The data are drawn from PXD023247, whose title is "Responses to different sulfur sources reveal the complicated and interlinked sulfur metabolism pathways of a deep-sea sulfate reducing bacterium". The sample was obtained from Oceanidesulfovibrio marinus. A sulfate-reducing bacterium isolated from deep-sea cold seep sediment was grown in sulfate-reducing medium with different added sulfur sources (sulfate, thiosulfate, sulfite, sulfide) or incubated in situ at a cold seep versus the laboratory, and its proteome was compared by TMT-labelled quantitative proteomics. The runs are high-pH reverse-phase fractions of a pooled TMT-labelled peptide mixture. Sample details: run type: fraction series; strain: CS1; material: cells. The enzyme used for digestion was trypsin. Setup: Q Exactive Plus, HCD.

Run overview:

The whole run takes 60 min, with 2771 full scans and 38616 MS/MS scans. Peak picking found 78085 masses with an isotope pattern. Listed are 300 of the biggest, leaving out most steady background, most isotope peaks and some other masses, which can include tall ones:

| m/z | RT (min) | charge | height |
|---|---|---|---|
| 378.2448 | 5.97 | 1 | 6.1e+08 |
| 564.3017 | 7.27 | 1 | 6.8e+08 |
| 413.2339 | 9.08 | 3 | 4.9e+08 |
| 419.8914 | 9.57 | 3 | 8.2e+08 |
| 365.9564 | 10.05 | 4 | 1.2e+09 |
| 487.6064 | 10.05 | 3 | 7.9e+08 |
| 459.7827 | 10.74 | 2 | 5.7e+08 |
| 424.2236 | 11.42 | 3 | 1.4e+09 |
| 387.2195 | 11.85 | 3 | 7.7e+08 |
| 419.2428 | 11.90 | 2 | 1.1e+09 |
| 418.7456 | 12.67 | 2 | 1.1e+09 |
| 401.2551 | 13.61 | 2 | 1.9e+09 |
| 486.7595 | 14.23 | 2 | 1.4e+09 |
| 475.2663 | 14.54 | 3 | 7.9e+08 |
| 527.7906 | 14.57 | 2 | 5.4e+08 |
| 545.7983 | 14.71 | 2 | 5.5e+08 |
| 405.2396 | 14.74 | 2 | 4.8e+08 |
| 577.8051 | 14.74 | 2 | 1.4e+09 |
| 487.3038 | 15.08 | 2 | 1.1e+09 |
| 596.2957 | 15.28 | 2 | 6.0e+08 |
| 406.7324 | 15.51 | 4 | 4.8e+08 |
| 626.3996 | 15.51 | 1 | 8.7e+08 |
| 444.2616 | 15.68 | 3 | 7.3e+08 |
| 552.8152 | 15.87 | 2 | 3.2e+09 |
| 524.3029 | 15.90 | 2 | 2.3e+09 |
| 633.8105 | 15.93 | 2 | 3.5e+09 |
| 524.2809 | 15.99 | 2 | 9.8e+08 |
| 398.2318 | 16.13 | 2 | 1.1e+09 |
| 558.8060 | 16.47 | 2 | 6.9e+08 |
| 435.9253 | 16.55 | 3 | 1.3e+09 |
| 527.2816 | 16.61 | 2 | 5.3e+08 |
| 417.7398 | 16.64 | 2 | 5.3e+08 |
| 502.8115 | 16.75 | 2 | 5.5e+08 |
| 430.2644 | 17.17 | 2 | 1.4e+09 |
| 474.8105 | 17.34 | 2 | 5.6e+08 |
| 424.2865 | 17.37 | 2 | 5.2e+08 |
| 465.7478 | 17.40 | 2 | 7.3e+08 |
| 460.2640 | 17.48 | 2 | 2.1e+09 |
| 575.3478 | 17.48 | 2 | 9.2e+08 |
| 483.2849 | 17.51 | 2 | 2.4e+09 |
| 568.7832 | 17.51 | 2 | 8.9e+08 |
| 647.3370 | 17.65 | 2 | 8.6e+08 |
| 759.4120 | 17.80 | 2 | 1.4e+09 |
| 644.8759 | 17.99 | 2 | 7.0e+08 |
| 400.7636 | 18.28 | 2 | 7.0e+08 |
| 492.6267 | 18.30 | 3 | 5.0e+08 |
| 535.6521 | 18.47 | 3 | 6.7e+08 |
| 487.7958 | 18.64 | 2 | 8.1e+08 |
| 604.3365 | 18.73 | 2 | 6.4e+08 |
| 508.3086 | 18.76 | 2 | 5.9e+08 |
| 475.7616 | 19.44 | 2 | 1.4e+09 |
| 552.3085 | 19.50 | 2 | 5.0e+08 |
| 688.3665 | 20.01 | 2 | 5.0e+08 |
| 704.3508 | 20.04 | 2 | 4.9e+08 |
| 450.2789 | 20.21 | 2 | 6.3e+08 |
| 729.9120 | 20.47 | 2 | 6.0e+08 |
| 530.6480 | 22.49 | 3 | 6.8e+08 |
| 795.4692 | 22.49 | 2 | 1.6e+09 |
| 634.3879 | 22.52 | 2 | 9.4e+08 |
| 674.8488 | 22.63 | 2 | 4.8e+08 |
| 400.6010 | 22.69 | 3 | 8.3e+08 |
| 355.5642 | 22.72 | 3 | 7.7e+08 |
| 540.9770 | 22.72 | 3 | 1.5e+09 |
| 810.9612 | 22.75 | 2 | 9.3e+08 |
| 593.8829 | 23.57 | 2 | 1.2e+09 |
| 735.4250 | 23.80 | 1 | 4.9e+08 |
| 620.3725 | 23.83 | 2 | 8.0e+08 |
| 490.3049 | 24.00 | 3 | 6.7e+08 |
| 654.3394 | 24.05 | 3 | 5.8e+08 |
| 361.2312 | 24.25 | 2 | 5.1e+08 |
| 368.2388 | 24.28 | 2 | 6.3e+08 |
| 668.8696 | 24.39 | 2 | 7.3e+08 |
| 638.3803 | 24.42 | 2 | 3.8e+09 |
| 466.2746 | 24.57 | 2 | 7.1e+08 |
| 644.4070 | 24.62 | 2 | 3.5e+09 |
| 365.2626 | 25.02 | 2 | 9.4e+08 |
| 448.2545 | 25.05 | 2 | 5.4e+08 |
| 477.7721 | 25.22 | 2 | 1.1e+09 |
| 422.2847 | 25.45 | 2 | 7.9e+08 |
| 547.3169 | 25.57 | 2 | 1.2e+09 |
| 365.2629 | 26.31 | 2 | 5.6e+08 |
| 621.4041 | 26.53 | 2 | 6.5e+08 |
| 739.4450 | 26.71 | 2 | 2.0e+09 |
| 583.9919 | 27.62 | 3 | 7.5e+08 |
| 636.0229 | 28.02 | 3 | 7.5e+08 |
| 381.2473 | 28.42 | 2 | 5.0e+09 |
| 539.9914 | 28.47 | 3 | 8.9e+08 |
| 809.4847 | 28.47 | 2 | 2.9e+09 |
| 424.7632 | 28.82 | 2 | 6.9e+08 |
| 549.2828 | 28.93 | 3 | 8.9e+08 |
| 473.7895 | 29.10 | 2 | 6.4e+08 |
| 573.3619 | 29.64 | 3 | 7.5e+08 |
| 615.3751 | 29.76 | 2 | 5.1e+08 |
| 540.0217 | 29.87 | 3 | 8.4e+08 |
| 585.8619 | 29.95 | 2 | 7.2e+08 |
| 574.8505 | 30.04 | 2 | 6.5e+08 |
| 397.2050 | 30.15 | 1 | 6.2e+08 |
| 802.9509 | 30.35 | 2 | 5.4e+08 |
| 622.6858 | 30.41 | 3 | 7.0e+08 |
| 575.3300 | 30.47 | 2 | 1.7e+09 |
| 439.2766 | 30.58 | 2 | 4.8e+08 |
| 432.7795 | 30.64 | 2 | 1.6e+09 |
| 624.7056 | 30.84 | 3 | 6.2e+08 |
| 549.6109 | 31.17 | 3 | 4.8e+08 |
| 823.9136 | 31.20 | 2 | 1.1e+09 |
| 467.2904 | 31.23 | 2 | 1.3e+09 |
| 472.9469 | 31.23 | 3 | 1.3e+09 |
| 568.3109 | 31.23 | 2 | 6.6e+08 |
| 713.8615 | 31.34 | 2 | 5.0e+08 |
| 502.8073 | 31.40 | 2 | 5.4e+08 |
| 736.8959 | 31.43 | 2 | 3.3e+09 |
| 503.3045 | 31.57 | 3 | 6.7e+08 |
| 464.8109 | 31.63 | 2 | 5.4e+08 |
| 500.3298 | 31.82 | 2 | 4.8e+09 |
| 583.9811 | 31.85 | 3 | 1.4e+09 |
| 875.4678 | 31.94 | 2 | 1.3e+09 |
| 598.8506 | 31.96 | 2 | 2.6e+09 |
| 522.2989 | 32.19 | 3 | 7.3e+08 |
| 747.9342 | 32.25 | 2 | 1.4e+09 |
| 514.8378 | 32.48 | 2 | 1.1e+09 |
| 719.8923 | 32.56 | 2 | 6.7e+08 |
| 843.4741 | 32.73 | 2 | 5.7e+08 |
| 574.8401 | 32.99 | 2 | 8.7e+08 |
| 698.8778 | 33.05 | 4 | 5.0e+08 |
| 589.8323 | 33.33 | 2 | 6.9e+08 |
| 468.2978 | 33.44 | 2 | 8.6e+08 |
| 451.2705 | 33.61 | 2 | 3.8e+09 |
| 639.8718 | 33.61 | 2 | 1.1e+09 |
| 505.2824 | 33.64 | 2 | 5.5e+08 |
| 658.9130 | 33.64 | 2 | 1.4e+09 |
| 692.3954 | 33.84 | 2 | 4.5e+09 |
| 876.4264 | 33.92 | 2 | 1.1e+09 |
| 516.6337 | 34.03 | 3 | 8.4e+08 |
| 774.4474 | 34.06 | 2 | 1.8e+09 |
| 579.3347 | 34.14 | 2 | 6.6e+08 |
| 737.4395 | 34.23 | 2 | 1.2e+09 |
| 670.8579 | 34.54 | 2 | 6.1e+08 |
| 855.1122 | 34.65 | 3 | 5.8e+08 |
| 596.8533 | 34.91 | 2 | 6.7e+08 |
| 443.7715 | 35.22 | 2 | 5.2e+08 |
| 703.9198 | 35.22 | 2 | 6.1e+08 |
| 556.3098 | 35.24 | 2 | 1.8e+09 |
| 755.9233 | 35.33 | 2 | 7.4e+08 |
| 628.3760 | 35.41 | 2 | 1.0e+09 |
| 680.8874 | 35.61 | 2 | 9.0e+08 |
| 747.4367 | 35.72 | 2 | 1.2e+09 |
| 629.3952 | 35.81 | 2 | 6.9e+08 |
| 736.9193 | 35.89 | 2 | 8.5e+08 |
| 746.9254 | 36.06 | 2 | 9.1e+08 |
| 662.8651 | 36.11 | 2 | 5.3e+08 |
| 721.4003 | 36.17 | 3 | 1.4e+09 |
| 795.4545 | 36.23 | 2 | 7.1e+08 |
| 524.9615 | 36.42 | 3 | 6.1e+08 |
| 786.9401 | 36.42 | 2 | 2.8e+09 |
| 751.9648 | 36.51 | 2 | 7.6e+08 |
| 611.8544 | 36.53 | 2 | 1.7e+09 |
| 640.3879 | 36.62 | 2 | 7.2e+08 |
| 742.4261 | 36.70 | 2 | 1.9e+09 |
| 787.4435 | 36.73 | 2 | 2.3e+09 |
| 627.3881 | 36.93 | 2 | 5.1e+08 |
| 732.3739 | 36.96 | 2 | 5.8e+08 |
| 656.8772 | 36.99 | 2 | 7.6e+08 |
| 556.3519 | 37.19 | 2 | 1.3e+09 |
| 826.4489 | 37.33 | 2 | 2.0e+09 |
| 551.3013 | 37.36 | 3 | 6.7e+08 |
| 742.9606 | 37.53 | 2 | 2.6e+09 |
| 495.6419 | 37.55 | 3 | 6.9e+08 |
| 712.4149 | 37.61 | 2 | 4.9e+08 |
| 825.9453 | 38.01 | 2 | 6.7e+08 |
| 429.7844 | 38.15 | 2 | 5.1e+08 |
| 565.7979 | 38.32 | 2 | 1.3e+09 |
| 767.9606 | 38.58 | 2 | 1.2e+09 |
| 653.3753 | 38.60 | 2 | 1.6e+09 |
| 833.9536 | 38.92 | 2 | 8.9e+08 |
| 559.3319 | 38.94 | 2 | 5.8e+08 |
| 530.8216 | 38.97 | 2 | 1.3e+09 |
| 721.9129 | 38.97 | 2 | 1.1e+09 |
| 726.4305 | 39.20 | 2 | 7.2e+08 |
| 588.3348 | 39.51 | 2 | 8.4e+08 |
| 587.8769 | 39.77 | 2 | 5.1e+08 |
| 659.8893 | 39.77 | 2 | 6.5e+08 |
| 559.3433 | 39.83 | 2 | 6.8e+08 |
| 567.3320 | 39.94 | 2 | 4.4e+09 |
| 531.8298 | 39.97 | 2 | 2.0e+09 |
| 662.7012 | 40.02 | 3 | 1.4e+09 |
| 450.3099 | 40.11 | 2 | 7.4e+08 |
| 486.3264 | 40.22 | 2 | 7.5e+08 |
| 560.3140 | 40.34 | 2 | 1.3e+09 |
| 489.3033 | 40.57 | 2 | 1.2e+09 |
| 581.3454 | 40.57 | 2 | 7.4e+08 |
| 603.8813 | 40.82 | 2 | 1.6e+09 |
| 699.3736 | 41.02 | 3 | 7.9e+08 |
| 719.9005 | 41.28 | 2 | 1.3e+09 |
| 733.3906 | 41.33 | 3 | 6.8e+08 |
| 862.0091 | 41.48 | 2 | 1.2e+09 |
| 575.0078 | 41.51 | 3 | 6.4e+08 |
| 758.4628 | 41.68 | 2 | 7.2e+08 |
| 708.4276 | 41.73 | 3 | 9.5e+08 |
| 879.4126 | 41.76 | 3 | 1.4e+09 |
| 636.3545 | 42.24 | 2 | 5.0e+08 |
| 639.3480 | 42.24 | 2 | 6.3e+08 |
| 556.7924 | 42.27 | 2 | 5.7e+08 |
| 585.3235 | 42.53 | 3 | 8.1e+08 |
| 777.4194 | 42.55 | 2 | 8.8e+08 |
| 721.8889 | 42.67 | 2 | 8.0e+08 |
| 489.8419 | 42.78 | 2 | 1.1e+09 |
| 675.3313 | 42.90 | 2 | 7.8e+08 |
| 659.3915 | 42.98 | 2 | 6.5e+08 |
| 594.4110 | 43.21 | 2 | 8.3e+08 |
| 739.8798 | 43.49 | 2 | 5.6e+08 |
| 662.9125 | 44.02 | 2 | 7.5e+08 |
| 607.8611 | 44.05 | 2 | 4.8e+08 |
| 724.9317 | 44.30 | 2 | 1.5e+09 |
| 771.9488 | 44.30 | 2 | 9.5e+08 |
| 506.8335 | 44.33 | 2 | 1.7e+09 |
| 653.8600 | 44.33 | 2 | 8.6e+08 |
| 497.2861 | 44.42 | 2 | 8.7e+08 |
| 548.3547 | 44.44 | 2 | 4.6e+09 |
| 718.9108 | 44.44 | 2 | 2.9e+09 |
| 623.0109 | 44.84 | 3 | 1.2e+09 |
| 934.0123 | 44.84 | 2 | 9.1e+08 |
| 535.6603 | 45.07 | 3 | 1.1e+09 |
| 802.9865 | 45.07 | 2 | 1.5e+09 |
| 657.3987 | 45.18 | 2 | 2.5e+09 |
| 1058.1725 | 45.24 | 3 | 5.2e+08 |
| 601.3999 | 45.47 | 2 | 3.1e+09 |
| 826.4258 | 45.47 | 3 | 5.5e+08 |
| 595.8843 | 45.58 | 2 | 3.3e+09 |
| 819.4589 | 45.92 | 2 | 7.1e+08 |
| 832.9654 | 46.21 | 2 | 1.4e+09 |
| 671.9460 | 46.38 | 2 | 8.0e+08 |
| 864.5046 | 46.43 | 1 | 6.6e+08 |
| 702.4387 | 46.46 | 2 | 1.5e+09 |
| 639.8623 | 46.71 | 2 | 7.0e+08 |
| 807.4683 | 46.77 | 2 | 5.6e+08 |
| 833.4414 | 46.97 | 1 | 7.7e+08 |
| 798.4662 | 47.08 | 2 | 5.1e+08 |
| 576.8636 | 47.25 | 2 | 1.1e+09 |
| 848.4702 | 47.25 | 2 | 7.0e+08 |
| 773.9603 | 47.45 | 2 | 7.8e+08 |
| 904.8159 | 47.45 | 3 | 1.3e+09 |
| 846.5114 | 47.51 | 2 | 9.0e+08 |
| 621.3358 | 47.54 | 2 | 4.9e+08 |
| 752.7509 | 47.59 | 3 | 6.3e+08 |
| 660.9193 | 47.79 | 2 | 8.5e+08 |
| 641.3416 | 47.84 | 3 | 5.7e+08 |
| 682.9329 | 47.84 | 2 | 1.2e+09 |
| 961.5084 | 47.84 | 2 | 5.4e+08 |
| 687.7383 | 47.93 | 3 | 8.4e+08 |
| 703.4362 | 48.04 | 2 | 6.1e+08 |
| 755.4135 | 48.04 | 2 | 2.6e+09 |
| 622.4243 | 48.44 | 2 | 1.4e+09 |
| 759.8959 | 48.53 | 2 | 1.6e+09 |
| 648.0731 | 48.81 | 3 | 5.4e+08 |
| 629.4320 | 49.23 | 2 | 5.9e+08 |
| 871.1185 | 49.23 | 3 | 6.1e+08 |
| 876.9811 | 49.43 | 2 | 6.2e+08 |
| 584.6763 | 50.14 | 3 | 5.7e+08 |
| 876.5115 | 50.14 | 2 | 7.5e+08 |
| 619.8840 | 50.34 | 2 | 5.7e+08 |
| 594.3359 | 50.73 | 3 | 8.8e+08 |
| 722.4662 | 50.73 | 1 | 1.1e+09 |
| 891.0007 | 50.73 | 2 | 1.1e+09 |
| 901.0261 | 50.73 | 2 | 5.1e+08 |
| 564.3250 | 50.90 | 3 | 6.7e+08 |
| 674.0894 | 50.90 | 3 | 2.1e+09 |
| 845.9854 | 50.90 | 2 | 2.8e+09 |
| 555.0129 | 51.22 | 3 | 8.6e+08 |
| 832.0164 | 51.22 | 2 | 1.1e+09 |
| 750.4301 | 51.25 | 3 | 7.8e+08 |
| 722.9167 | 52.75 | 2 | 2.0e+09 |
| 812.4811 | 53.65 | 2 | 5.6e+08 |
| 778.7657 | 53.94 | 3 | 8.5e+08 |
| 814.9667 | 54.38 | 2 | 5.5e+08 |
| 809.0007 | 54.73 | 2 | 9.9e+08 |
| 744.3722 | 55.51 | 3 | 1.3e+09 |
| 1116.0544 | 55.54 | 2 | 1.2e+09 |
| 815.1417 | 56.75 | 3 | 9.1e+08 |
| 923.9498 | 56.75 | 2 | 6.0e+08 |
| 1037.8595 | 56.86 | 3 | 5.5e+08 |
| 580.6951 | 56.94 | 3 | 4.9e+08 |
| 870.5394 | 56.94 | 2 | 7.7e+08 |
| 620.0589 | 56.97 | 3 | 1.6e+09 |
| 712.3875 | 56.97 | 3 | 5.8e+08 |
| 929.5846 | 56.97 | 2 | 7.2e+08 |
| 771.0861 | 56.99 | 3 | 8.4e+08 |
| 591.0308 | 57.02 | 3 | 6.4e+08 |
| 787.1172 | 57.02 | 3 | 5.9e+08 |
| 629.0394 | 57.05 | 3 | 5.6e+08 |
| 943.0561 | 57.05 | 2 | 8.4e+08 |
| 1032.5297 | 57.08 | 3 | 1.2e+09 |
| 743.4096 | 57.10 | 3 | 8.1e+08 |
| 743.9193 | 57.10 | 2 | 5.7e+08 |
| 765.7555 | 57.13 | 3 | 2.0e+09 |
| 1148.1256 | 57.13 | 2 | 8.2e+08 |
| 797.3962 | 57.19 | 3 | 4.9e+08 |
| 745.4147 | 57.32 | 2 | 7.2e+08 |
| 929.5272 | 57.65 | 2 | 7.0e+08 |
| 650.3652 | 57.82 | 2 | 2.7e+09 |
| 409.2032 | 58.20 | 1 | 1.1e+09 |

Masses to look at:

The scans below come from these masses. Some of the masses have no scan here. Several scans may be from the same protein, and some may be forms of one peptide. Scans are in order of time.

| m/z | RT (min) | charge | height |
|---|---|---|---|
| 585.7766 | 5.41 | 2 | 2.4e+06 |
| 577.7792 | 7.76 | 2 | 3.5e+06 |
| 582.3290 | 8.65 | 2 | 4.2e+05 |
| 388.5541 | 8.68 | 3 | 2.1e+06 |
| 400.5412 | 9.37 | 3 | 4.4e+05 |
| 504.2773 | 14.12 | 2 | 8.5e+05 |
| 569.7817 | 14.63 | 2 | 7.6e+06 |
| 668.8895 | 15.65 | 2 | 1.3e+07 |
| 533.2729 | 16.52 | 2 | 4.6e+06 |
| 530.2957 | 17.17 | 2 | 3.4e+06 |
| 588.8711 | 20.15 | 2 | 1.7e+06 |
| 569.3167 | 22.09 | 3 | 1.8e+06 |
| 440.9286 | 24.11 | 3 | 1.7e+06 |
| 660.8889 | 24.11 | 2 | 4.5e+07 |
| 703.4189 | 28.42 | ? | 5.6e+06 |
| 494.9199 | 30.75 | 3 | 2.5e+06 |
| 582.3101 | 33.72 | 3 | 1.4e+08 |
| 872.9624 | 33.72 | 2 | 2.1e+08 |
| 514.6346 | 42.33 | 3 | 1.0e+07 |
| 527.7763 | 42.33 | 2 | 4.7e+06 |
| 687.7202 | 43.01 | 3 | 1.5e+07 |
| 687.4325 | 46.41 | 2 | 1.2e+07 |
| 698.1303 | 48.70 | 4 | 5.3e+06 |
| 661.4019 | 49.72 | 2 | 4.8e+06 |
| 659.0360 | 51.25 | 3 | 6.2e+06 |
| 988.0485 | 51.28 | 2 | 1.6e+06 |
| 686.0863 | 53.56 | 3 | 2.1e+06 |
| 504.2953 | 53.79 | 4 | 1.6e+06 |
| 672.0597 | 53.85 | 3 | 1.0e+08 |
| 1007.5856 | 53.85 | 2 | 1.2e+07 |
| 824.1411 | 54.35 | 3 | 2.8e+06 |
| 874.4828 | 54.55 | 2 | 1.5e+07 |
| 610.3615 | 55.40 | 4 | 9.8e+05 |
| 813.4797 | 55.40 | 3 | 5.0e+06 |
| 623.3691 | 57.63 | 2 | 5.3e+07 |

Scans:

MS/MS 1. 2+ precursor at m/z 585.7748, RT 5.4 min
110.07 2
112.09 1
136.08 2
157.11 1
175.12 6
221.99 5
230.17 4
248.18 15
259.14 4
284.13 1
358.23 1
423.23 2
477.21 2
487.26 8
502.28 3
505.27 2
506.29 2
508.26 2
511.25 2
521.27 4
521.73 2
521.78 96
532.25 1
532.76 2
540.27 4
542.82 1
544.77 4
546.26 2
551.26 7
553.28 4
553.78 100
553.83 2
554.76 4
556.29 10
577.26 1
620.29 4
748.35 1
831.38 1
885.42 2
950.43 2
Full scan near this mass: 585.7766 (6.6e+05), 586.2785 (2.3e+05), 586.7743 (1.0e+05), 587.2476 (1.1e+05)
Peptide matches:
- (tmt)-GAM(ox)DQM(ox)TR 0.90
Fragment assignments: 553.78 prec-CH4SO^2+, 556.29 b(4)-CH4SO, 487.26 y(4)-CH4SO, 551.26 y(4), 175.12 y(1), 230.17 whole tag, 259.14 y(2)-NH3, 620.29 b(4), 358.23 b(2), 112.09 imm R-NH3, 748.35 b(5), 577.26 prec-NH3^2+, 157.11 y(1)-H2O

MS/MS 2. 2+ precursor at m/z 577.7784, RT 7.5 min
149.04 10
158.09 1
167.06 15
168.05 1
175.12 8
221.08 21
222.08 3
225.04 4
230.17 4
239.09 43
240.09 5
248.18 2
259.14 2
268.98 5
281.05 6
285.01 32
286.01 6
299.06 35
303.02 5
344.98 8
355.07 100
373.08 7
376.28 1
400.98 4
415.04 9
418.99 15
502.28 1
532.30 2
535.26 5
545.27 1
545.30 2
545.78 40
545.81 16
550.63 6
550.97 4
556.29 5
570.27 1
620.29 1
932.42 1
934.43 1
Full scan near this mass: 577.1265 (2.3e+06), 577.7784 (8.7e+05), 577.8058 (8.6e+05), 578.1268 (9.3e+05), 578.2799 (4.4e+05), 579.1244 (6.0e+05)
Against scan 1, the neutral mass is about 15.99 Da lighter. The peaks in common include scan 1's b(4) and y(1). Shifted by that mass: that scan's y(4) to 535.26.
Peptide matches:
- (tmt)-GAM(ox)DQMTR 0.90
Fragment assignments: 545.78 prec-CH4SO^2+, 175.12 y(1), 535.26 y(4), 556.29 b(4)-CH4SO, 230.17 whole tag, 259.14 y(2)-NH3, 158.09 y(1)-NH3, 620.29 b(4)

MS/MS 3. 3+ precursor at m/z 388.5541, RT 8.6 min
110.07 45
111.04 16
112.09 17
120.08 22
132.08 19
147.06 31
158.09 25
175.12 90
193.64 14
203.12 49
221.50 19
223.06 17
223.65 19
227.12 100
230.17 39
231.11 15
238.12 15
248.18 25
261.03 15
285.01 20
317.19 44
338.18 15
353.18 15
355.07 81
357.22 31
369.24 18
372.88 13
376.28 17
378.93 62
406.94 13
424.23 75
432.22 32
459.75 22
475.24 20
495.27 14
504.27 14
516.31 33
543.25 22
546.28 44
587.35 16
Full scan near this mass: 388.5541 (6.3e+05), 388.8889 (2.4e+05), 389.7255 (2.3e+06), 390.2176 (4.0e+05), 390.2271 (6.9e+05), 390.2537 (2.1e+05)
Peptide matches:
- (tmt)-RFAQDAAR 0.99
Fragment assignments: 175.12 y(1), 424.23 b(5)^2+, 317.19 y(3), 230.17 whole tag, 516.31 b(2)-NH3, 432.22 y(4), 158.09 y(1)-NH3, 120.08 imm F, 543.25 y(5)-NH3, 459.75 b(6)^2+, 112.09 imm R-NH3, 587.35 b(3)-NH3, 495.27 b(7)^2+, 193.64 b(1)^2+

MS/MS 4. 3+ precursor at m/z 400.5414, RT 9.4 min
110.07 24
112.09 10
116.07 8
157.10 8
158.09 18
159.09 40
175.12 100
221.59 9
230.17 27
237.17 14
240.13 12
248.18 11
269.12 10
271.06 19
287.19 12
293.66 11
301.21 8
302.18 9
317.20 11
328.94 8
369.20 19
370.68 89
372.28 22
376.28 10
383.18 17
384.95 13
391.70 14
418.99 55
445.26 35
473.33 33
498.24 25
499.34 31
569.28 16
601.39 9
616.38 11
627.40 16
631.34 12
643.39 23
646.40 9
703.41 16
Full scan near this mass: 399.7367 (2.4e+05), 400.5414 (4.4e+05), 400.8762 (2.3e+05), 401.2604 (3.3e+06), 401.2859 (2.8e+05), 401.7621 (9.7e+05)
Peptide matches:
- (tmt)-SQWAEGHR 0.99
Fragment assignments: 175.12 y(1), 159.09 imm W, 445.26 b(2), 230.17 whole tag, 498.24 y(4), 110.07 imm H, 369.20 y(3), 158.09 y(1)-NH3, 569.28 y(5), 631.34 b(3), 317.20 b(1), 112.09 imm R-NH3

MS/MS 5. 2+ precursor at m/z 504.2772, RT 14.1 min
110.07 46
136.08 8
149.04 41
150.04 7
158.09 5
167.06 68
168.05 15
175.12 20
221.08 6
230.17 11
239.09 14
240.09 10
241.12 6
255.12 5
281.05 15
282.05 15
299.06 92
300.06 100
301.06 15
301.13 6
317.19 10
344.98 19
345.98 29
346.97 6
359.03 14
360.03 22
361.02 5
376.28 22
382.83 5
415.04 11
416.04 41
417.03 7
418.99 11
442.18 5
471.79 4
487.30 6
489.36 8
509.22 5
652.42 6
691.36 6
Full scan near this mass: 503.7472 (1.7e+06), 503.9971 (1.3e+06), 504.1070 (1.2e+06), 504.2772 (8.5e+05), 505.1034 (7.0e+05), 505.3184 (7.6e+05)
Peptide matches:
- (tmt)-FAQDAAR 0.85
Fragment assignments: 175.12 y(1), 230.17 whole tag, 317.19 y(3), 691.36 b(4), 158.09 y(1)-NH3

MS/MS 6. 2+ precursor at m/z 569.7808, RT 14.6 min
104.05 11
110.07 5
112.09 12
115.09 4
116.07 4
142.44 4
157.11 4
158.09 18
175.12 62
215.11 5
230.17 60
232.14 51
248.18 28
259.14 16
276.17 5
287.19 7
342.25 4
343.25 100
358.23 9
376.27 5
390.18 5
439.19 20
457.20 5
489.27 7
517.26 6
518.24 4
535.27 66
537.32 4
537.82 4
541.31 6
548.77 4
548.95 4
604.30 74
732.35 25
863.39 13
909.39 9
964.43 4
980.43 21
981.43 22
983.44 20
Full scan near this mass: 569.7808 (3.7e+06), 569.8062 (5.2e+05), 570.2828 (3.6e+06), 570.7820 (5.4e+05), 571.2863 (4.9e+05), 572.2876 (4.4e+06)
Against scan 2, the neutral mass is about 16.00 Da lighter. Recurring here: scan 2's y(1) and y(4). Shifted by that mass: that scan's b(4) to 604.30.
Peptide matches:
- (tmt)-GAMDQMTR 0.99
Fragment assignments: 604.30 b(4), 535.27 y(4), 175.12 y(1), 230.17 whole tag, 732.35 b(5), 158.09 y(1)-NH3, 259.14 y(2)-NH3, 863.39 b(6), 112.09 imm R-NH3, 104.05 imm M, 358.23 b(2), 489.27 b(3), 287.19 b(1), 517.26 y(4)-H2O, 276.17 y(2), 390.18 y(3)-NH3, 964.43 b(7), 157.11 y(1)-H2O, 518.24 y(4)-NH3

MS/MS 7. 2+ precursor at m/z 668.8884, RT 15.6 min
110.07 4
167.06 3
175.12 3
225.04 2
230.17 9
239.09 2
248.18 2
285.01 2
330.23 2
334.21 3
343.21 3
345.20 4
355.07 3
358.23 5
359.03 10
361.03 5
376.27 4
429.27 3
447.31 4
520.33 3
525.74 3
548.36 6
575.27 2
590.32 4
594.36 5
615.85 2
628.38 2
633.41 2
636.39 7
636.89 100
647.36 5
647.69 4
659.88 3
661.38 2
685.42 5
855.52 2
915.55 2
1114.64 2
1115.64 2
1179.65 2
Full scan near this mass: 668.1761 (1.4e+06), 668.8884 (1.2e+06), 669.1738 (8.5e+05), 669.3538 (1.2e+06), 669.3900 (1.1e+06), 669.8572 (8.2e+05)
Peptide matches:
- (tmt)-QAM(ox)QLGSK(tmt) 0.90
Fragment assignments: 636.89 prec-CH4SO^2+, 230.17 whole tag, 358.23 b(1), 376.27 y(1), 520.33 y(3), 659.88 prec-H2O^2+, 429.27 b(2), 915.55 y(7)-CH4SO, 330.23 a(1), 633.41 y(4)

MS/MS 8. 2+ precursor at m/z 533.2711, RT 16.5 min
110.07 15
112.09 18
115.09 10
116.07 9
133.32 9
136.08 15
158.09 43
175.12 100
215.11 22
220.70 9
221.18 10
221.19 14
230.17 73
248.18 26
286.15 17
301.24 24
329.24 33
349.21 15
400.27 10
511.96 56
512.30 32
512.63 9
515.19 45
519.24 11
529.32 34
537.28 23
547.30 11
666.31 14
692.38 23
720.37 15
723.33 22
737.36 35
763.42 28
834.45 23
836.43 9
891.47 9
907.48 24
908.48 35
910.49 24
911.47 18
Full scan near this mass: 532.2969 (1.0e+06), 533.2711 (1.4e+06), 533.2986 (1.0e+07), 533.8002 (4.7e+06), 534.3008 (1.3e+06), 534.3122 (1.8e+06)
Peptide matches:
- (tmt)-C(cam)EFGPAR 0.98
Fragment assignments: 175.12 y(1), 230.17 whole tag, 158.09 y(1)-NH3, 723.33 b(4), 112.09 imm R-NH3, 666.31 b(3), 519.24 b(2), 547.30 y(5)

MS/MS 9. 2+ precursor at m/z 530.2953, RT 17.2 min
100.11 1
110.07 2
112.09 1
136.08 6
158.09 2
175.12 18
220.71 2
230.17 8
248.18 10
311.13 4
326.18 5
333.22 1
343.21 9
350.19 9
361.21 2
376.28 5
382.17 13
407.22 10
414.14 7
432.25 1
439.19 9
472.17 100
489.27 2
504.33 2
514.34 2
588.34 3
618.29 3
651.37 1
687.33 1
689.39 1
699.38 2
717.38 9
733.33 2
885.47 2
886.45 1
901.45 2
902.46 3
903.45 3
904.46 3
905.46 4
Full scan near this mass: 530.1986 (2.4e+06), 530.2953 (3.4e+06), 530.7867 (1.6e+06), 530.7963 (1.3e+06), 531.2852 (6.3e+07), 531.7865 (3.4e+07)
Peptide matches:
- (tmt)-MAGVEPAR 0.99
Fragment assignments: 175.12 y(1), 350.19 y(7)^2+, 343.21 y(3), 717.38 b(5), 230.17 whole tag, 326.18 y(3)-NH3, 588.34 b(4), 158.09 y(1)-NH3, 361.21 b(1), 489.27 b(3), 699.38 y(7), 885.47 b(7), 333.22 a(1), 112.09 imm R-NH3, 432.25 b(2), 689.39 a(5)

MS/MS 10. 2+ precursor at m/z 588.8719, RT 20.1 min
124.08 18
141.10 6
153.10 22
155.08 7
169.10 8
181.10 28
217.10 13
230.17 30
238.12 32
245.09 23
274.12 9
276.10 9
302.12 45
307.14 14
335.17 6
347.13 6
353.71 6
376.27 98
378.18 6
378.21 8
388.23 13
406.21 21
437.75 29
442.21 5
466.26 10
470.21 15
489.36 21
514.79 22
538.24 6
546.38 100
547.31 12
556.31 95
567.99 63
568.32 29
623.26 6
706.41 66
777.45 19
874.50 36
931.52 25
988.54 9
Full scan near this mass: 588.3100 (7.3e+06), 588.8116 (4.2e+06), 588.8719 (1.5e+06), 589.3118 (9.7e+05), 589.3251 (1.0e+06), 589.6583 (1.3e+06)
Peptide matches: no reliable match

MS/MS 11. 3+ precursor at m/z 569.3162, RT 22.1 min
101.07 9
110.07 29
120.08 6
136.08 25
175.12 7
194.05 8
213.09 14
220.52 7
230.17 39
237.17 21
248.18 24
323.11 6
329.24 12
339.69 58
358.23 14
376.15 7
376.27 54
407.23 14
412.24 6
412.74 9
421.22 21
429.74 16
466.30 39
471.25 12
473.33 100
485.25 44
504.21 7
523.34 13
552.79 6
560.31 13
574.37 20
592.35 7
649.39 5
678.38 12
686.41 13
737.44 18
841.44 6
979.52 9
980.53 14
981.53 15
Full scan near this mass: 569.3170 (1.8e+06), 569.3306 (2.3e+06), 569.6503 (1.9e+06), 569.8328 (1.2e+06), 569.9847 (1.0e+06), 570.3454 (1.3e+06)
Peptide matches:
- (tmt)-VHPDYQYTPK(tmt) 0.99
Fragment assignments: 473.33 y(2), 339.69 b(4)^2+, 376.27 y(1), 485.25 b(6)^2+, 230.17 whole tag, 466.30 b(2), 110.07 imm H, 136.08 imm Y, 237.17 y(2)^2+, 421.22 b(5)^2+, 574.37 y(3), 737.44 y(4), 213.09 internal PD, 329.24 b(1), 678.38 b(4), 101.07 imm Q, 376.15 internal PDY, 504.21 internal PDYQ, 841.44 b(5)

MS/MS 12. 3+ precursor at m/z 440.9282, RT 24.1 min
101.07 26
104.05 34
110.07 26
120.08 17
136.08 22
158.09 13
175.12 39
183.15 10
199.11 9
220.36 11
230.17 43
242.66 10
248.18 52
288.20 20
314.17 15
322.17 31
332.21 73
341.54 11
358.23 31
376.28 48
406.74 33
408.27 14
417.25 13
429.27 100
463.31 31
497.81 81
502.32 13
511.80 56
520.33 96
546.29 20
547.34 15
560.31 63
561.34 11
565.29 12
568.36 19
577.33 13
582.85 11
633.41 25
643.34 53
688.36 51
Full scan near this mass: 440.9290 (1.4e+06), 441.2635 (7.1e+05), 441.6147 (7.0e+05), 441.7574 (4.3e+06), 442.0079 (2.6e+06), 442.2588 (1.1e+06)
Against scan 7, the neutral mass is about 16.00 Da lighter. Shared peaks include scan 7's b(1), b(2), y(1), y(3) and y(4).
Peptide matches:
- (tmt)-QAMQLGSK(tmt) 0.99
Fragment assignments: 429.27 b(2), 520.33 y(3), 560.31 b(3), 688.36 b(4), 376.28 y(1), 230.17 whole tag, 104.05 imm M, 358.23 b(1), 463.31 y(2), 101.07 imm Q, 633.41 y(4), 502.32 y(3)-H2O

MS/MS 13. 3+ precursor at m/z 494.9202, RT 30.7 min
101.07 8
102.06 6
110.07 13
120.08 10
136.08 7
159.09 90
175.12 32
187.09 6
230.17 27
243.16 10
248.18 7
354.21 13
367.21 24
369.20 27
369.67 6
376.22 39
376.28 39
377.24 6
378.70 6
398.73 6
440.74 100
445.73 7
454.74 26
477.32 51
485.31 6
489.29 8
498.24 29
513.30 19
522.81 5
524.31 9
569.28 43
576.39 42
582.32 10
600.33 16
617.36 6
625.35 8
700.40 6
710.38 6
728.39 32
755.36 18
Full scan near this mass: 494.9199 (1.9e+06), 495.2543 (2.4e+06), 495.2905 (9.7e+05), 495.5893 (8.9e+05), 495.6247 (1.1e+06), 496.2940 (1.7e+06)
Relative to scan 4, this peptide measures about 283.14 Da heavier. The peaks in common include scan 4's y(1), y(3), y(4) and y(5). Shifted by that mass: that scan's b(1) to 600.33 (b(3) here), b(2) to 728.39 (b(4) here).
Peptide matches:
- (tmt)-PWSQWAEGHR 0.99
Fragment assignments: 159.09 imm W, 569.28 y(5), 728.39 b(4), 175.12 y(1), 498.24 y(4), 369.20 y(3), 230.17 whole tag, 513.30 b(2), 755.36 y(6), 600.33 b(3), 110.07 imm H, 582.32 b(3)-H2O, 101.07 imm Q, 369.67 y(6)-NH3^2+, 700.40 a(4), 102.06 imm E, 485.31 a(2), 710.38 b(4)-H2O

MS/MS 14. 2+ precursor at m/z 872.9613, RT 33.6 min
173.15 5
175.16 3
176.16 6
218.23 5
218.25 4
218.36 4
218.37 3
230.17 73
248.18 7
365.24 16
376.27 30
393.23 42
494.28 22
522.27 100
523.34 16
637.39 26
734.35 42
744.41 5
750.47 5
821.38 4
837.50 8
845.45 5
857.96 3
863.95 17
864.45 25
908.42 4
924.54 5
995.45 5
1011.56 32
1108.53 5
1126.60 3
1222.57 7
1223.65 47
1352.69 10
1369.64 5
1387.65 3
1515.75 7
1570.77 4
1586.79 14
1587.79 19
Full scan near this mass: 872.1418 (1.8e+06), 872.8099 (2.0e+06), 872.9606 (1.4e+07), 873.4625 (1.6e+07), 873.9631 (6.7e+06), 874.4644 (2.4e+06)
Peptide matches:
- (tmt)-YEPDSSSINFK(tmt) 0.99
Fragment assignments: 522.27 b(2), 230.17 whole tag, 1223.65 y(9), 734.35 b(4), 393.23 b(1), 1011.56 y(7), 376.27 y(1), 637.39 y(3), 864.45 prec-NH3^2+, 494.28 a(2), 863.95 prec-H2O^2+, 523.34 y(2), 365.24 a(1), 1352.69 y(10), 837.50 y(5), 1222.57 b(9), 924.54 y(6), 995.45 b(7), 750.47 y(4), 1108.53 b(8), 1369.64 b(10), 821.38 b(5), 908.42 b(6), 1126.60 y(8)

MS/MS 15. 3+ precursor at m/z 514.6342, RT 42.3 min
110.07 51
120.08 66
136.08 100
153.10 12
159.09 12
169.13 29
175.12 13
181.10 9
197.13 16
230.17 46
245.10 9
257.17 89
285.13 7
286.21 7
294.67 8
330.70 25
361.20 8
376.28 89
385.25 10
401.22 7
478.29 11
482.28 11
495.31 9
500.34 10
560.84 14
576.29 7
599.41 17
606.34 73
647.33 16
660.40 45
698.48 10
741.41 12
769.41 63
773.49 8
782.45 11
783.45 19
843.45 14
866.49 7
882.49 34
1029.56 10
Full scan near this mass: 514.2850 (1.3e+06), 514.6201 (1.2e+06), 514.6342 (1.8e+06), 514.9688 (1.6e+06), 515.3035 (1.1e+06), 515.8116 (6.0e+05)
Peptide matches:
- (tmt)-FTQYLFHK(tmt) 0.99
Fragment assignments: 136.08 imm Y, 257.17 y(2)^2+, 376.28 y(1), 606.34 b(3), 120.08 imm F, 769.41 b(4), 110.07 imm H, 230.17 whole tag, 660.40 y(3), 882.49 b(5), 330.70 y(3)^2+, 741.41 a(4), 478.29 b(2), 1029.56 b(6), 773.49 y(4), 285.13 internal FH

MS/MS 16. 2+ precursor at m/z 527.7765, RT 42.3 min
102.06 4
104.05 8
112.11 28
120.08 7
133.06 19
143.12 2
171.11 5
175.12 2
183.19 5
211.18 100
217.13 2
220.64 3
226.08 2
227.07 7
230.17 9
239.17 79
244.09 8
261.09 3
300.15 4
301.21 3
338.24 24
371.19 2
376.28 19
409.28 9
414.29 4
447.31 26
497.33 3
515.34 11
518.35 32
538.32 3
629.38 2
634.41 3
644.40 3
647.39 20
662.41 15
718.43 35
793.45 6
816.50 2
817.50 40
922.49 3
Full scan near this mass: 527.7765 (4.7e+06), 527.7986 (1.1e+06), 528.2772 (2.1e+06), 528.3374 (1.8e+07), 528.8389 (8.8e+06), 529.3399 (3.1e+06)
Peptide matches:
- (tmt)-ALTFMEN 0.99
Fragment assignments: 133.06 y(1), 662.41 b(4), 515.34 b(3), 230.17 whole tag, 104.05 imm M, 244.09 y(2)-H2O, 120.08 imm F, 793.45 b(5), 102.06 imm E, 414.29 b(2), 644.40 b(4)-H2O, 634.41 a(4), 301.21 b(1), 497.33 b(3)-H2O, 922.49 b(6)

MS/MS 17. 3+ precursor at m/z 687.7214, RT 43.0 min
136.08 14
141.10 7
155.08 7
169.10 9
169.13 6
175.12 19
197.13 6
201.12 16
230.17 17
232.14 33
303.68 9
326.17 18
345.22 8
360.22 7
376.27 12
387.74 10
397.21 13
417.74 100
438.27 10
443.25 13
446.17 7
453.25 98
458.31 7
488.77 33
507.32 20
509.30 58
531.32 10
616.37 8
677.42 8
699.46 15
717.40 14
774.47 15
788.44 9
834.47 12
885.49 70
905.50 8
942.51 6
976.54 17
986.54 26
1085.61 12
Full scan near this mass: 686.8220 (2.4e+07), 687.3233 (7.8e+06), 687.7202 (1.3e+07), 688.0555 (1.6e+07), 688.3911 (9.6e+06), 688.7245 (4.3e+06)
Peptide matches:
- (tmt)-HAAPLDAAVTPAWATALR 0.99
Fragment assignments: 417.74 b(6)^2+, 453.25 b(7)^2+, 885.49 y(8), 509.30 b(3), 488.77 b(8)^2+, 986.54 y(9), 175.12 y(1), 326.17 internal PLD, 230.17 whole tag, 976.54 b(8), 201.12 internal VT, 717.40 y(6), 443.25 y(8)^2+, 397.21 internal APLD, 834.47 b(6), 1085.61 y(10), 438.27 b(2), 531.32 y(5), 169.10 internal AP, 303.68 b(4)^2+, 788.44 y(7), 905.50 b(7), 360.22 b(5)^2+, 141.10 internal AP-CO

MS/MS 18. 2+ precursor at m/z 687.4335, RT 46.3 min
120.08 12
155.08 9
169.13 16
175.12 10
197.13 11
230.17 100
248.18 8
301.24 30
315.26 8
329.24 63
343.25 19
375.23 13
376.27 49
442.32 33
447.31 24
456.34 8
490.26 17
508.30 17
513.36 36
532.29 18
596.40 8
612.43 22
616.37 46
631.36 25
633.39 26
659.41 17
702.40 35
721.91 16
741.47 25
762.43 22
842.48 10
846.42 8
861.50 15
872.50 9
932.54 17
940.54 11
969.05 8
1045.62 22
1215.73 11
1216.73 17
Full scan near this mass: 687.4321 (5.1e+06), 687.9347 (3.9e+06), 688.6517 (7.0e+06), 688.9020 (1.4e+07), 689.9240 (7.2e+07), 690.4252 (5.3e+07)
Peptide matches:
- (tmt)-VLAVEWAK(tmt) 0.99
Fragment assignments: 230.17 whole tag, 329.24 b(1), 376.27 y(1), 616.37 y(3)-NH3, 513.36 b(3), 442.32 b(2), 301.24 a(1), 633.39 y(3), 741.47 b(5), 447.31 y(2), 1045.62 y(7), 612.43 b(4), 762.43 y(4), 932.54 y(6), 861.50 y(5)

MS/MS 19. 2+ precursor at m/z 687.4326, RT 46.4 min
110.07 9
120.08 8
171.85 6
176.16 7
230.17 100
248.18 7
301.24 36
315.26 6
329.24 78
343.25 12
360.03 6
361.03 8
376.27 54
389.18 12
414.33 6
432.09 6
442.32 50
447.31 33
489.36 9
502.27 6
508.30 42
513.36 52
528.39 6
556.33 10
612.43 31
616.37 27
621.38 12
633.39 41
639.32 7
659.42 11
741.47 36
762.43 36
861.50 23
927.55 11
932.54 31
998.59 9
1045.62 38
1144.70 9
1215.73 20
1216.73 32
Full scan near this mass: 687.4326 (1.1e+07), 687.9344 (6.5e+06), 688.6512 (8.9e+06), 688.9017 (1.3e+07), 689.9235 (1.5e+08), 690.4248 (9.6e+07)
The same precursor as scan 18 and at about the same time. Shared peaks include scan 18's b(5), y(1), y(2), y(3), y(4), y(5), y(6) and y(7).
Peptide matches:
- (tmt)-VLAVEWAK(tmt) 0.99
Fragment assignments: 230.17 whole tag, 329.24 b(1), 376.27 y(1), 513.36 b(3), 442.32 b(2), 633.39 y(3), 1045.62 y(7), 762.43 y(4), 301.24 a(1), 741.47 b(5), 447.31 y(2), 612.43 b(4), 932.54 y(6), 616.37 y(3)-NH3, 861.50 y(5), 927.55 b(6), 998.59 b(7), 414.33 a(2)

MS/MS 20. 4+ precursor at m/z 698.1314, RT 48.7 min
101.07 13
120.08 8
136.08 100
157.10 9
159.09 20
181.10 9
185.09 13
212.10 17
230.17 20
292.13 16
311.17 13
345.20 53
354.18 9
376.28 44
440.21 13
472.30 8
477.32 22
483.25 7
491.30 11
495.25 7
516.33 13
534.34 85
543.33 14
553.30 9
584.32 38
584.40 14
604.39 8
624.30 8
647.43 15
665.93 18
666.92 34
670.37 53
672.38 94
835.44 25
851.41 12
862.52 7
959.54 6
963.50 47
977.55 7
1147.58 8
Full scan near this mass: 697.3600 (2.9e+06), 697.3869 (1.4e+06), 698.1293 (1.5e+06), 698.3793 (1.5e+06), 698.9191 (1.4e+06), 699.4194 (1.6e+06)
Peptide matches:
- (tmt)-LEAEYQPSPNVELLDGGTLGTK(tmt) 0.99
Fragment assignments: 136.08 imm Y, 672.38 b(4), 534.34 y(3), 963.50 b(6), 376.28 y(1), 835.44 b(5), 477.32 y(2), 230.17 whole tag, 212.10 internal PN, 292.13 internal YQ, 647.43 y(4), 543.33 b(3), 516.33 y(3)-H2O, 311.17 internal PNV, 440.21 internal PNVE, 101.07 imm Q, 185.09 internal PS, 553.30 internal PNVEL, 157.10 internal PS-CO, 472.30 b(2), 624.30 internal PSPNVE, 1147.58 b(8), 977.55 y(8), 862.52 y(7), 959.54 y(8)-H2O

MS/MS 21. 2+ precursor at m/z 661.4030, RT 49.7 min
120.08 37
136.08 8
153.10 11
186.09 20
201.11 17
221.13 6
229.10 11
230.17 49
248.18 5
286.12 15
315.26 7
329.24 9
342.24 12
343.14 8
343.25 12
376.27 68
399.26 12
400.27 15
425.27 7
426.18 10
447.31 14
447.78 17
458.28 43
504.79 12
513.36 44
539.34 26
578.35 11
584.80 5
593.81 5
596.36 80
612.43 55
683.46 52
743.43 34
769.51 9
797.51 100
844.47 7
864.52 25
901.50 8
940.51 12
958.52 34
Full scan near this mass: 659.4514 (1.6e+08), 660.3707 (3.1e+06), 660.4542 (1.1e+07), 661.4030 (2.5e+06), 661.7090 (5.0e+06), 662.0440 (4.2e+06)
Peptide matches:
- (tmt)-IDPLFMK(tmt) 0.90
Fragment assignments: 376.27 y(1), 230.17 whole tag, 458.28 b(2), 120.08 imm F, 864.52 y(5), 343.25 b(1), 315.26 a(1)
Likely interfering peptide: (tmt)-VALVANPMGGTFGYK(tmt)/3 at m/z 661.71, with 400.27 b(2), 513.36 b(3), 539.34 y(2), 596.36 y(3), 612.43 b(4), 683.46 b(5), 743.43 y(4), 797.51 b(6), 844.47 y(5), 901.50 y(6), 958.52 y(7)

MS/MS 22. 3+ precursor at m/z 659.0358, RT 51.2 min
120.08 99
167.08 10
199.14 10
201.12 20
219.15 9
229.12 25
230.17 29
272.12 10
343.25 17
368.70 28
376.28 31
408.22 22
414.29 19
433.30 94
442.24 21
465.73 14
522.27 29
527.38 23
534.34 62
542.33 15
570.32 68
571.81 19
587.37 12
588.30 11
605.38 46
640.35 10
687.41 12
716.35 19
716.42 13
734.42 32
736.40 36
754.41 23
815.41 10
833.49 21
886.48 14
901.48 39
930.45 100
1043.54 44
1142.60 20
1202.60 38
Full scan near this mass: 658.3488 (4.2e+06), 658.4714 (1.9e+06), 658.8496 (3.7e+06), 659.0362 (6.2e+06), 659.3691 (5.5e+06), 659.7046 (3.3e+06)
Peptide matches:
- (tmt)-WGDAGVDIVVEATGK(tmt) 0.99
Fragment assignments: 930.45 b(7), 433.30 y(2), 534.34 y(3), 605.38 y(4), 1043.54 b(8), 734.42 y(5), 376.28 y(1), 230.17 whole tag, 229.12 internal DI, 833.49 y(6), 201.12 internal DI-CO, 1142.60 b(9), 716.35 b(5), 716.42 y(5)-H2O, 587.37 y(4)-H2O, 588.30 b(3), 272.12 internal GVD, 199.14 internal VV

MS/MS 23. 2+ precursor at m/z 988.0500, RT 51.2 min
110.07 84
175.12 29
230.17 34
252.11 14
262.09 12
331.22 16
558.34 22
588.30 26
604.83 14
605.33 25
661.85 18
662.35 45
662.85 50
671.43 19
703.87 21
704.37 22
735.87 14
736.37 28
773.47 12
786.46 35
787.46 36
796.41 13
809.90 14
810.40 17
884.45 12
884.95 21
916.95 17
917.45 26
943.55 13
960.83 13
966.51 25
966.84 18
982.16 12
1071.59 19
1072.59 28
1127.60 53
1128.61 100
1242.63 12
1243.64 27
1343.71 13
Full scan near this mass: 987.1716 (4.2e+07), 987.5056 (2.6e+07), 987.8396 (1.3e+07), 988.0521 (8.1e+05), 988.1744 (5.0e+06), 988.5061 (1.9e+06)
Peptide matches:
- (tmt)-WGDAGVDIVVEATGK(tmt) 0.60
- (tmt)-IGDTIRRLC(cam)LDGSNR 0.10
More than one peptide fits the precursor and some of the fragments.
Fragment assignments (best match): 230.17 whole tag, 588.30 b(3)

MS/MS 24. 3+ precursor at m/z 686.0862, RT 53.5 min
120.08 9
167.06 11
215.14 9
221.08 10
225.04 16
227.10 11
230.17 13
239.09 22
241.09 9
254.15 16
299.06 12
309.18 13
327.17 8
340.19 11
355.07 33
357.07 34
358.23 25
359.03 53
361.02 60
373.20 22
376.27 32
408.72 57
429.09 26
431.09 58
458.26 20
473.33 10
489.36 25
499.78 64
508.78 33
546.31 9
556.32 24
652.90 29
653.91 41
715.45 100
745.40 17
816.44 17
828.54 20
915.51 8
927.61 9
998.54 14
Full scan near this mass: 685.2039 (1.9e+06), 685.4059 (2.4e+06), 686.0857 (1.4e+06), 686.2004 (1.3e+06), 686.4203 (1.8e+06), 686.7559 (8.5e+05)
Peptide matches:
- (tmt)-STGAAQAVTLVLPELK(tmt) 0.99
Fragment assignments: 715.45 y(4), 376.27 y(1), 489.36 y(2), 358.23 y(4)^2+, 828.54 y(5), 816.44 b(7), 745.40 b(6), 998.54 b(9)-H2O, 230.17 whole tag, 340.19 internal LPE, 927.61 y(6), 546.31 b(4), 915.51 b(8)

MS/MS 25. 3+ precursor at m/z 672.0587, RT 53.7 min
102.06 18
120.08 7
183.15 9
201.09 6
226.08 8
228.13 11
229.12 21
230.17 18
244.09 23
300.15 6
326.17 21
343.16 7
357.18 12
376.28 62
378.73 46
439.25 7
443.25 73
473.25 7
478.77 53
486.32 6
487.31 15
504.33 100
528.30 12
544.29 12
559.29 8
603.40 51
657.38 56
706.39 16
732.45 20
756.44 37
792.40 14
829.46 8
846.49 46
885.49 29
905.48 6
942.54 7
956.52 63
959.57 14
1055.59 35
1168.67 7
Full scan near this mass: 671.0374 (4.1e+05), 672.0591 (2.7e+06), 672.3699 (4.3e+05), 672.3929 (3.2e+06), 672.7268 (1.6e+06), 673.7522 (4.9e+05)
Peptide matches:
- (tmt)-QDALVEAVINEVQK(tmt) 0.99
Fragment assignments: 504.33 y(2), 956.52 b(7), 376.28 y(1), 657.38 b(4), 603.40 y(3), 846.49 y(5), 756.44 b(5), 1055.59 b(8), 885.49 b(6), 244.09 internal NE, 229.12 internal VE, 732.45 y(4), 230.17 whole tag, 102.06 imm E, 487.31 y(2)-NH3, 959.57 y(6), 357.18 internal INE, 544.29 b(3), 228.13 internal IN, 226.08 internal NE-H2O, 829.46 y(5)-NH3, 343.16 internal NEV, 942.54 y(6)-NH3, 1168.67 b(9), 473.25 b(2), 300.15 internal DAL, 486.32 y(2)-H2O, 201.09 internal EA

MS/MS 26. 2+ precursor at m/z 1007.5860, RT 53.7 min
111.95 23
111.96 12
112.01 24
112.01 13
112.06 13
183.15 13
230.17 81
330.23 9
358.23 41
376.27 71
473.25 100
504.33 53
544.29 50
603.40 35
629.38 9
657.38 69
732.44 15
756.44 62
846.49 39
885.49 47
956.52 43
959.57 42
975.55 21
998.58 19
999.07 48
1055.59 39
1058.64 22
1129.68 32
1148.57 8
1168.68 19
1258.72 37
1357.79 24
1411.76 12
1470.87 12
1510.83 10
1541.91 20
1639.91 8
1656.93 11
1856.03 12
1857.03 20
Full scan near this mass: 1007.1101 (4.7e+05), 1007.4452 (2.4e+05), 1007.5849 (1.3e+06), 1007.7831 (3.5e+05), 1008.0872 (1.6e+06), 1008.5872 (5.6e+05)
The same neutral mass as scan 25, at another charge and at about the same time. Recurring here: scan 25's b(8), b(9), y(1), y(2), y(3), y(4), y(5) and y(6).
Peptide matches:
- (tmt)-QDALVEAVINEVQK(tmt) 0.99
Fragment assignments: 473.25 b(2), 230.17 whole tag, 376.27 y(1), 657.38 b(4), 756.44 b(5), 504.33 y(2), 544.29 b(3), 999.07 prec-NH3^2+, 885.49 b(6), 956.52 b(7), 959.57 y(6), 358.23 b(1), 1055.59 b(8), 846.49 y(5), 1258.72 y(9), 603.40 y(3), 1129.68 y(8), 1357.79 y(10), 1058.64 y(7), 1541.91 y(12), 1168.68 b(9), 998.58 prec-H2O^2+, 732.44 y(4), 1470.87 y(11), 1411.76 b(11), 1656.93 y(13), 1510.83 b(12), 330.23 a(1), 629.38 a(4), 1639.91 y(13)-NH3

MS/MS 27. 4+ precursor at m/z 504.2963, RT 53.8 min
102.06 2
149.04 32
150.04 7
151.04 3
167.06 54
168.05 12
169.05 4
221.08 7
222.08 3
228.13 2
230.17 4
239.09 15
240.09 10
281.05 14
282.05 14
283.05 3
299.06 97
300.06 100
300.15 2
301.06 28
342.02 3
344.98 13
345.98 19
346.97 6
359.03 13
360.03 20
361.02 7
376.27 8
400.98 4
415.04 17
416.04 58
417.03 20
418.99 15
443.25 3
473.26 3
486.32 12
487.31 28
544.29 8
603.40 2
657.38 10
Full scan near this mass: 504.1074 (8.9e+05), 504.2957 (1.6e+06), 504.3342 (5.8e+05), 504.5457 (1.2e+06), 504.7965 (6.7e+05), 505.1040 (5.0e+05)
The same neutral mass as scan 26, at another charge and at about the same time. Recurring here: that scan's b(2), b(3), b(4), y(1) and y(3).
Peptide matches:
- (tmt)-QDALVEAVINEVQK(tmt) 0.90
Fragment assignments: 487.31 y(2)-NH3, 486.32 y(2)-H2O, 657.38 b(4), 376.27 y(1), 544.29 b(3), 230.17 whole tag, 473.26 b(2), 603.40 y(3), 102.06 imm E

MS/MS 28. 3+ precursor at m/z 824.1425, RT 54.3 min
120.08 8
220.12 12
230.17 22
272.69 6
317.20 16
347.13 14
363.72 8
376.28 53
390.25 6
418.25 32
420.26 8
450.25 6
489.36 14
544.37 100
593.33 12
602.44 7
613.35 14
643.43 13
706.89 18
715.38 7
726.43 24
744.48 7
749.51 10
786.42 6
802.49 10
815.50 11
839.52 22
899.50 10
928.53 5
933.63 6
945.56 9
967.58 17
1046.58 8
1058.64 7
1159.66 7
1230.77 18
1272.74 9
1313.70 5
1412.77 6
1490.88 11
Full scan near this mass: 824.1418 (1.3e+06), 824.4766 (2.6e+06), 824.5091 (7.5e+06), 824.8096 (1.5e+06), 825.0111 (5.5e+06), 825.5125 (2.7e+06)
Peptide matches:
- (tmt)-SPAQILQW(diox)QVLSNTVPAK(tmt) 0.90
Fragment assignments: 544.37 y(3), 376.28 y(1), 726.43 b(5), 230.17 whole tag, 839.52 b(6), 967.58 b(7), 317.20 b(1), 613.35 b(4), 347.13 internal QW(diox), 643.43 y(4), 945.56 y(7), 1058.64 y(8), 744.48 y(5), 272.69 y(3)^2+, 1412.77 b(10), 1313.70 b(9), 928.53 y(7)-NH3

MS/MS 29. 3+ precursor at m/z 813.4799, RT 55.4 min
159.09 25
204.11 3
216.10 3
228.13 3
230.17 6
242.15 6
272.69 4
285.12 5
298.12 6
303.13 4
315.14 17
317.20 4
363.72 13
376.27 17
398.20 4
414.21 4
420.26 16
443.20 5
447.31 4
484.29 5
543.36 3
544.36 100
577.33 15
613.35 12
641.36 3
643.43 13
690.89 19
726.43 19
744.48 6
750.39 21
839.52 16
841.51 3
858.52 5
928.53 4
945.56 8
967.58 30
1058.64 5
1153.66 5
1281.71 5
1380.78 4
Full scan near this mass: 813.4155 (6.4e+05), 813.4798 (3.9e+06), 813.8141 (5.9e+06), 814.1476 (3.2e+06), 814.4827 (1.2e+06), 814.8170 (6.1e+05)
Relative to scan 28, this peptide measures about 31.99 Da lighter. Recurring here: that scan's b(7), y(1), y(3), y(3)^2+, y(4), y(5), y(7) and y(8). Moved by the same mass: scan 28's b(9) to 1281.71, b(10) to 1380.78.
Peptide matches:
- (tmt)-SPAQILQWQVLSNTVPAK(tmt) 0.99
Fragment assignments: 544.36 y(3), 967.58 b(7), 159.09 imm W, 726.43 b(5), 315.14 internal QW, 376.27 y(1), 839.52 b(6), 643.43 y(4), 613.35 b(4), 945.56 y(7), 242.15 internal QI, 230.17 whole tag, 744.48 y(5), 1153.66 b(8), 1058.64 y(8), 443.20 internal QWQ, 285.12 internal SNT-H2O, 1281.71 b(9), 858.52 y(6), 272.69 y(3)^2+, 414.21 internal WQV, 317.20 b(1), 928.53 y(7)-NH3, 303.13 internal SNT, 1380.78 b(10), 447.31 y(2), 228.13 internal QV, 216.10 internal NT

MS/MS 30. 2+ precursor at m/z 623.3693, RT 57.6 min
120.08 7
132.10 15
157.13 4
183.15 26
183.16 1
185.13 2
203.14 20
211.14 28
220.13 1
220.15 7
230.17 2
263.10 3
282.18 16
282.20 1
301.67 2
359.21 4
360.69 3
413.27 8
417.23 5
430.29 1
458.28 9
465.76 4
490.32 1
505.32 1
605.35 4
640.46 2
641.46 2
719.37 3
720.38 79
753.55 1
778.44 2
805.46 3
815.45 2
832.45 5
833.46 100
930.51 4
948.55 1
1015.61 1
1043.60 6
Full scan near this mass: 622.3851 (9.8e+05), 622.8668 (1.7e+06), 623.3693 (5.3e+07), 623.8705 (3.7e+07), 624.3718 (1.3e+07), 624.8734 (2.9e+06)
Peptide matches:
- (tmt)-EVFDLPLAL 0.99
Fragment assignments: 833.46 b(5), 720.38 b(4), 211.14 internal LP, 183.15 internal LP-CO, 203.14 y(2), 282.18 internal PLA, 132.10 y(1), 458.28 b(2), 413.27 y(4), 120.08 imm F, 1043.60 b(7), 930.51 b(6), 359.21 b(1), 605.35 b(3), 805.46 a(5), 263.10 internal FD, 230.17 whole tag, 815.45 b(5)-H2O, 185.13 y(2)-H2O, 430.29 a(2)

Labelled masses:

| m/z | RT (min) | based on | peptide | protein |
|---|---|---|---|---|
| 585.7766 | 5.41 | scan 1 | (tmt)-GAM(ox)DQM(ox)TR | 2-deoxy-D-gluconate 3-dehydrogenase (A0A6P1ZK83) |
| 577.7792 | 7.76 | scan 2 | (tmt)-GAM(ox)DQMTR | 2-deoxy-D-gluconate 3-dehydrogenase (A0A6P1ZK83) |
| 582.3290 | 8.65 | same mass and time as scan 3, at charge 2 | (tmt)-RFAQDAAR | trpA |
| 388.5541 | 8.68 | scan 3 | (tmt)-RFAQDAAR | trpA |
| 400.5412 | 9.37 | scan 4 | (tmt)-SQWAEGHR | malQ |
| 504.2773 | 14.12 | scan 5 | (tmt)-FAQDAAR | trpA |
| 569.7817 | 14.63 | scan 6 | (tmt)-GAMDQMTR | 2-deoxy-D-gluconate 3-dehydrogenase (A0A6P1ZK83) |
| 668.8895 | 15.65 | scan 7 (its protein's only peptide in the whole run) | (tmt)-QAM(ox)QLGSK(tmt) | Threonine aldolase (A0A6P1ZE43) (rests on one peptide) |
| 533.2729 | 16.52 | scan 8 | (tmt)-C(cam)EFGPAR | Polysaccharide deacetylase (A0ABX6NCN2) |
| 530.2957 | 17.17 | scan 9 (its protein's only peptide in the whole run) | (tmt)-MAGVEPAR | SagB/ThcOx family dehydrogenase (A0ABX6NFL2) (rests on one peptide) |
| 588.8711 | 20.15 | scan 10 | unknown | - |
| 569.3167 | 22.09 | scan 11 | (tmt)-VHPDYQYTPK(tmt) | Glycosyltransferase family 2 protein (A0ABX6NDV1) |
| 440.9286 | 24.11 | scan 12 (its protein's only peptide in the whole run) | (tmt)-QAMQLGSK(tmt) | Threonine aldolase (A0A6P1ZE43) (rests on one peptide) |
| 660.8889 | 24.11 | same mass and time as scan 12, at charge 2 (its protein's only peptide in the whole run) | (tmt)-QAMQLGSK(tmt) | Threonine aldolase (A0A6P1ZE43) (rests on one peptide) |
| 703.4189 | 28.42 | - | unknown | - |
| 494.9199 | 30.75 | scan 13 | (tmt)-PWSQWAEGHR | malQ |
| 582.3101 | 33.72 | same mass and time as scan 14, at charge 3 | (tmt)-YEPDSSSINFK(tmt) | Glycosyltransferase family 2 protein (A0ABX6NDV1) |
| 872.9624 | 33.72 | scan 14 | (tmt)-YEPDSSSINFK(tmt) | Glycosyltransferase family 2 protein (A0ABX6NDV1) |
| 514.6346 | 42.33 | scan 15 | (tmt)-FTQYLFHK(tmt) | malQ |
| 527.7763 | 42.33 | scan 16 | (tmt)-ALTFMEN | Glycosyltransferase family 2 protein (A0ABX6NDV1) |
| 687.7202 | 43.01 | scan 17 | (tmt)-HAAPLDAAVTPAWATALR | Polysaccharide deacetylase (A0ABX6NCN2) |
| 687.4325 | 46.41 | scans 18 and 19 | (tmt)-VLAVEWAK(tmt) | 2-deoxy-D-gluconate 3-dehydrogenase (A0A6P1ZK83) |
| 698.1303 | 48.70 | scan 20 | (tmt)-LEAEYQPSPNVELLDGGTLGTK(tmt) | hybD |
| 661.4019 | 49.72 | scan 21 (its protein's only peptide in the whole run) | (tmt)-IDPLFMK(tmt) | Cupin domain-containing protein (A0ABX6NDQ4) (rests on one peptide) |
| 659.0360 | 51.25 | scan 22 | (tmt)-WGDAGVDIVVEATGK(tmt) | gap |
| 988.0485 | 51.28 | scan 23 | (tmt)-WGDAGVDIVVEATGK(tmt) (uncertain) | gap, if the peptide is right |
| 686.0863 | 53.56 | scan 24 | (tmt)-STGAAQAVTLVLPELK(tmt) | gap |
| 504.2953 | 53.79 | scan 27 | (tmt)-QDALVEAVINEVQK(tmt) | hybD |
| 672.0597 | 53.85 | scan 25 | (tmt)-QDALVEAVINEVQK(tmt) | hybD |
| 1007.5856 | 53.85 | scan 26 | (tmt)-QDALVEAVINEVQK(tmt) | hybD |
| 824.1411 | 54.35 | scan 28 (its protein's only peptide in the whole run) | (tmt)-SPAQILQW(diox)QVLSNTVPAK(tmt) | CSN3 of Bos taurus, a contaminant (rests on one peptide) |
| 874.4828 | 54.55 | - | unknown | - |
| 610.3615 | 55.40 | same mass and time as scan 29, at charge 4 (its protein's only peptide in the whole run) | (tmt)-SPAQILQWQVLSNTVPAK(tmt) | CSN3 of Bos taurus, a contaminant (rests on one peptide) |
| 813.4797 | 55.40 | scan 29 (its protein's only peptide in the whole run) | (tmt)-SPAQILQWQVLSNTVPAK(tmt) | CSN3 of Bos taurus, a contaminant (rests on one peptide) |
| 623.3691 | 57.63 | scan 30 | (tmt)-EVFDLPLAL | trpA |

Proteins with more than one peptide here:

- Scans 1, 2, 6, 18 and 19: 2 peptides of 2-deoxy-D-gluconate 3-dehydrogenase (DQK91_05255, A0A6P1ZK83). These scans cover residues 171-186 of its 261 residues.
- Scans 3, 5 and 30: 3 peptides of Tryptophan synthase alpha chain (trpA, A0ABX6NH40). These scans cover residues 114-121 and 203-211 of its 255 residues.
- Scans 4, 13 and 15: 3 peptides of 4-alpha-glucanotransferase (malQ, A0A6P1ZKN4). These scans cover residues 158-167 and 190-197 of its 498 residues.
- Scans 8 and 17: 2 peptides of Polysaccharide deacetylase (E8L03_00595, A0ABX6NCN2). These scans cover residues 67-84 and 126-132 of its 275 residues.
- Scans 11, 14 and 16: 3 peptides of Glycosyltransferase family 2 protein (E8L03_05495, A0ABX6NDV1). These scans cover residues 90-99, 141-147 and 207-217 of its 260 residues.
- Scans 20, 25, 26 and 27: 2 peptides of HyaD/HybD family hydrogenase maturation endopeptidase (hybD, A0A6P1ZK69). These scans cover residues 35-56 and 146-159 of its 169 residues.
- Scans 22 and 24: 2 peptides of Glyceraldehyde-3-phosphate dehydrogenase (gap, A0A6P1ZG86). These scans cover residues 85-99 and 210-225 of its 331 residues. Scan 23 may belong here too.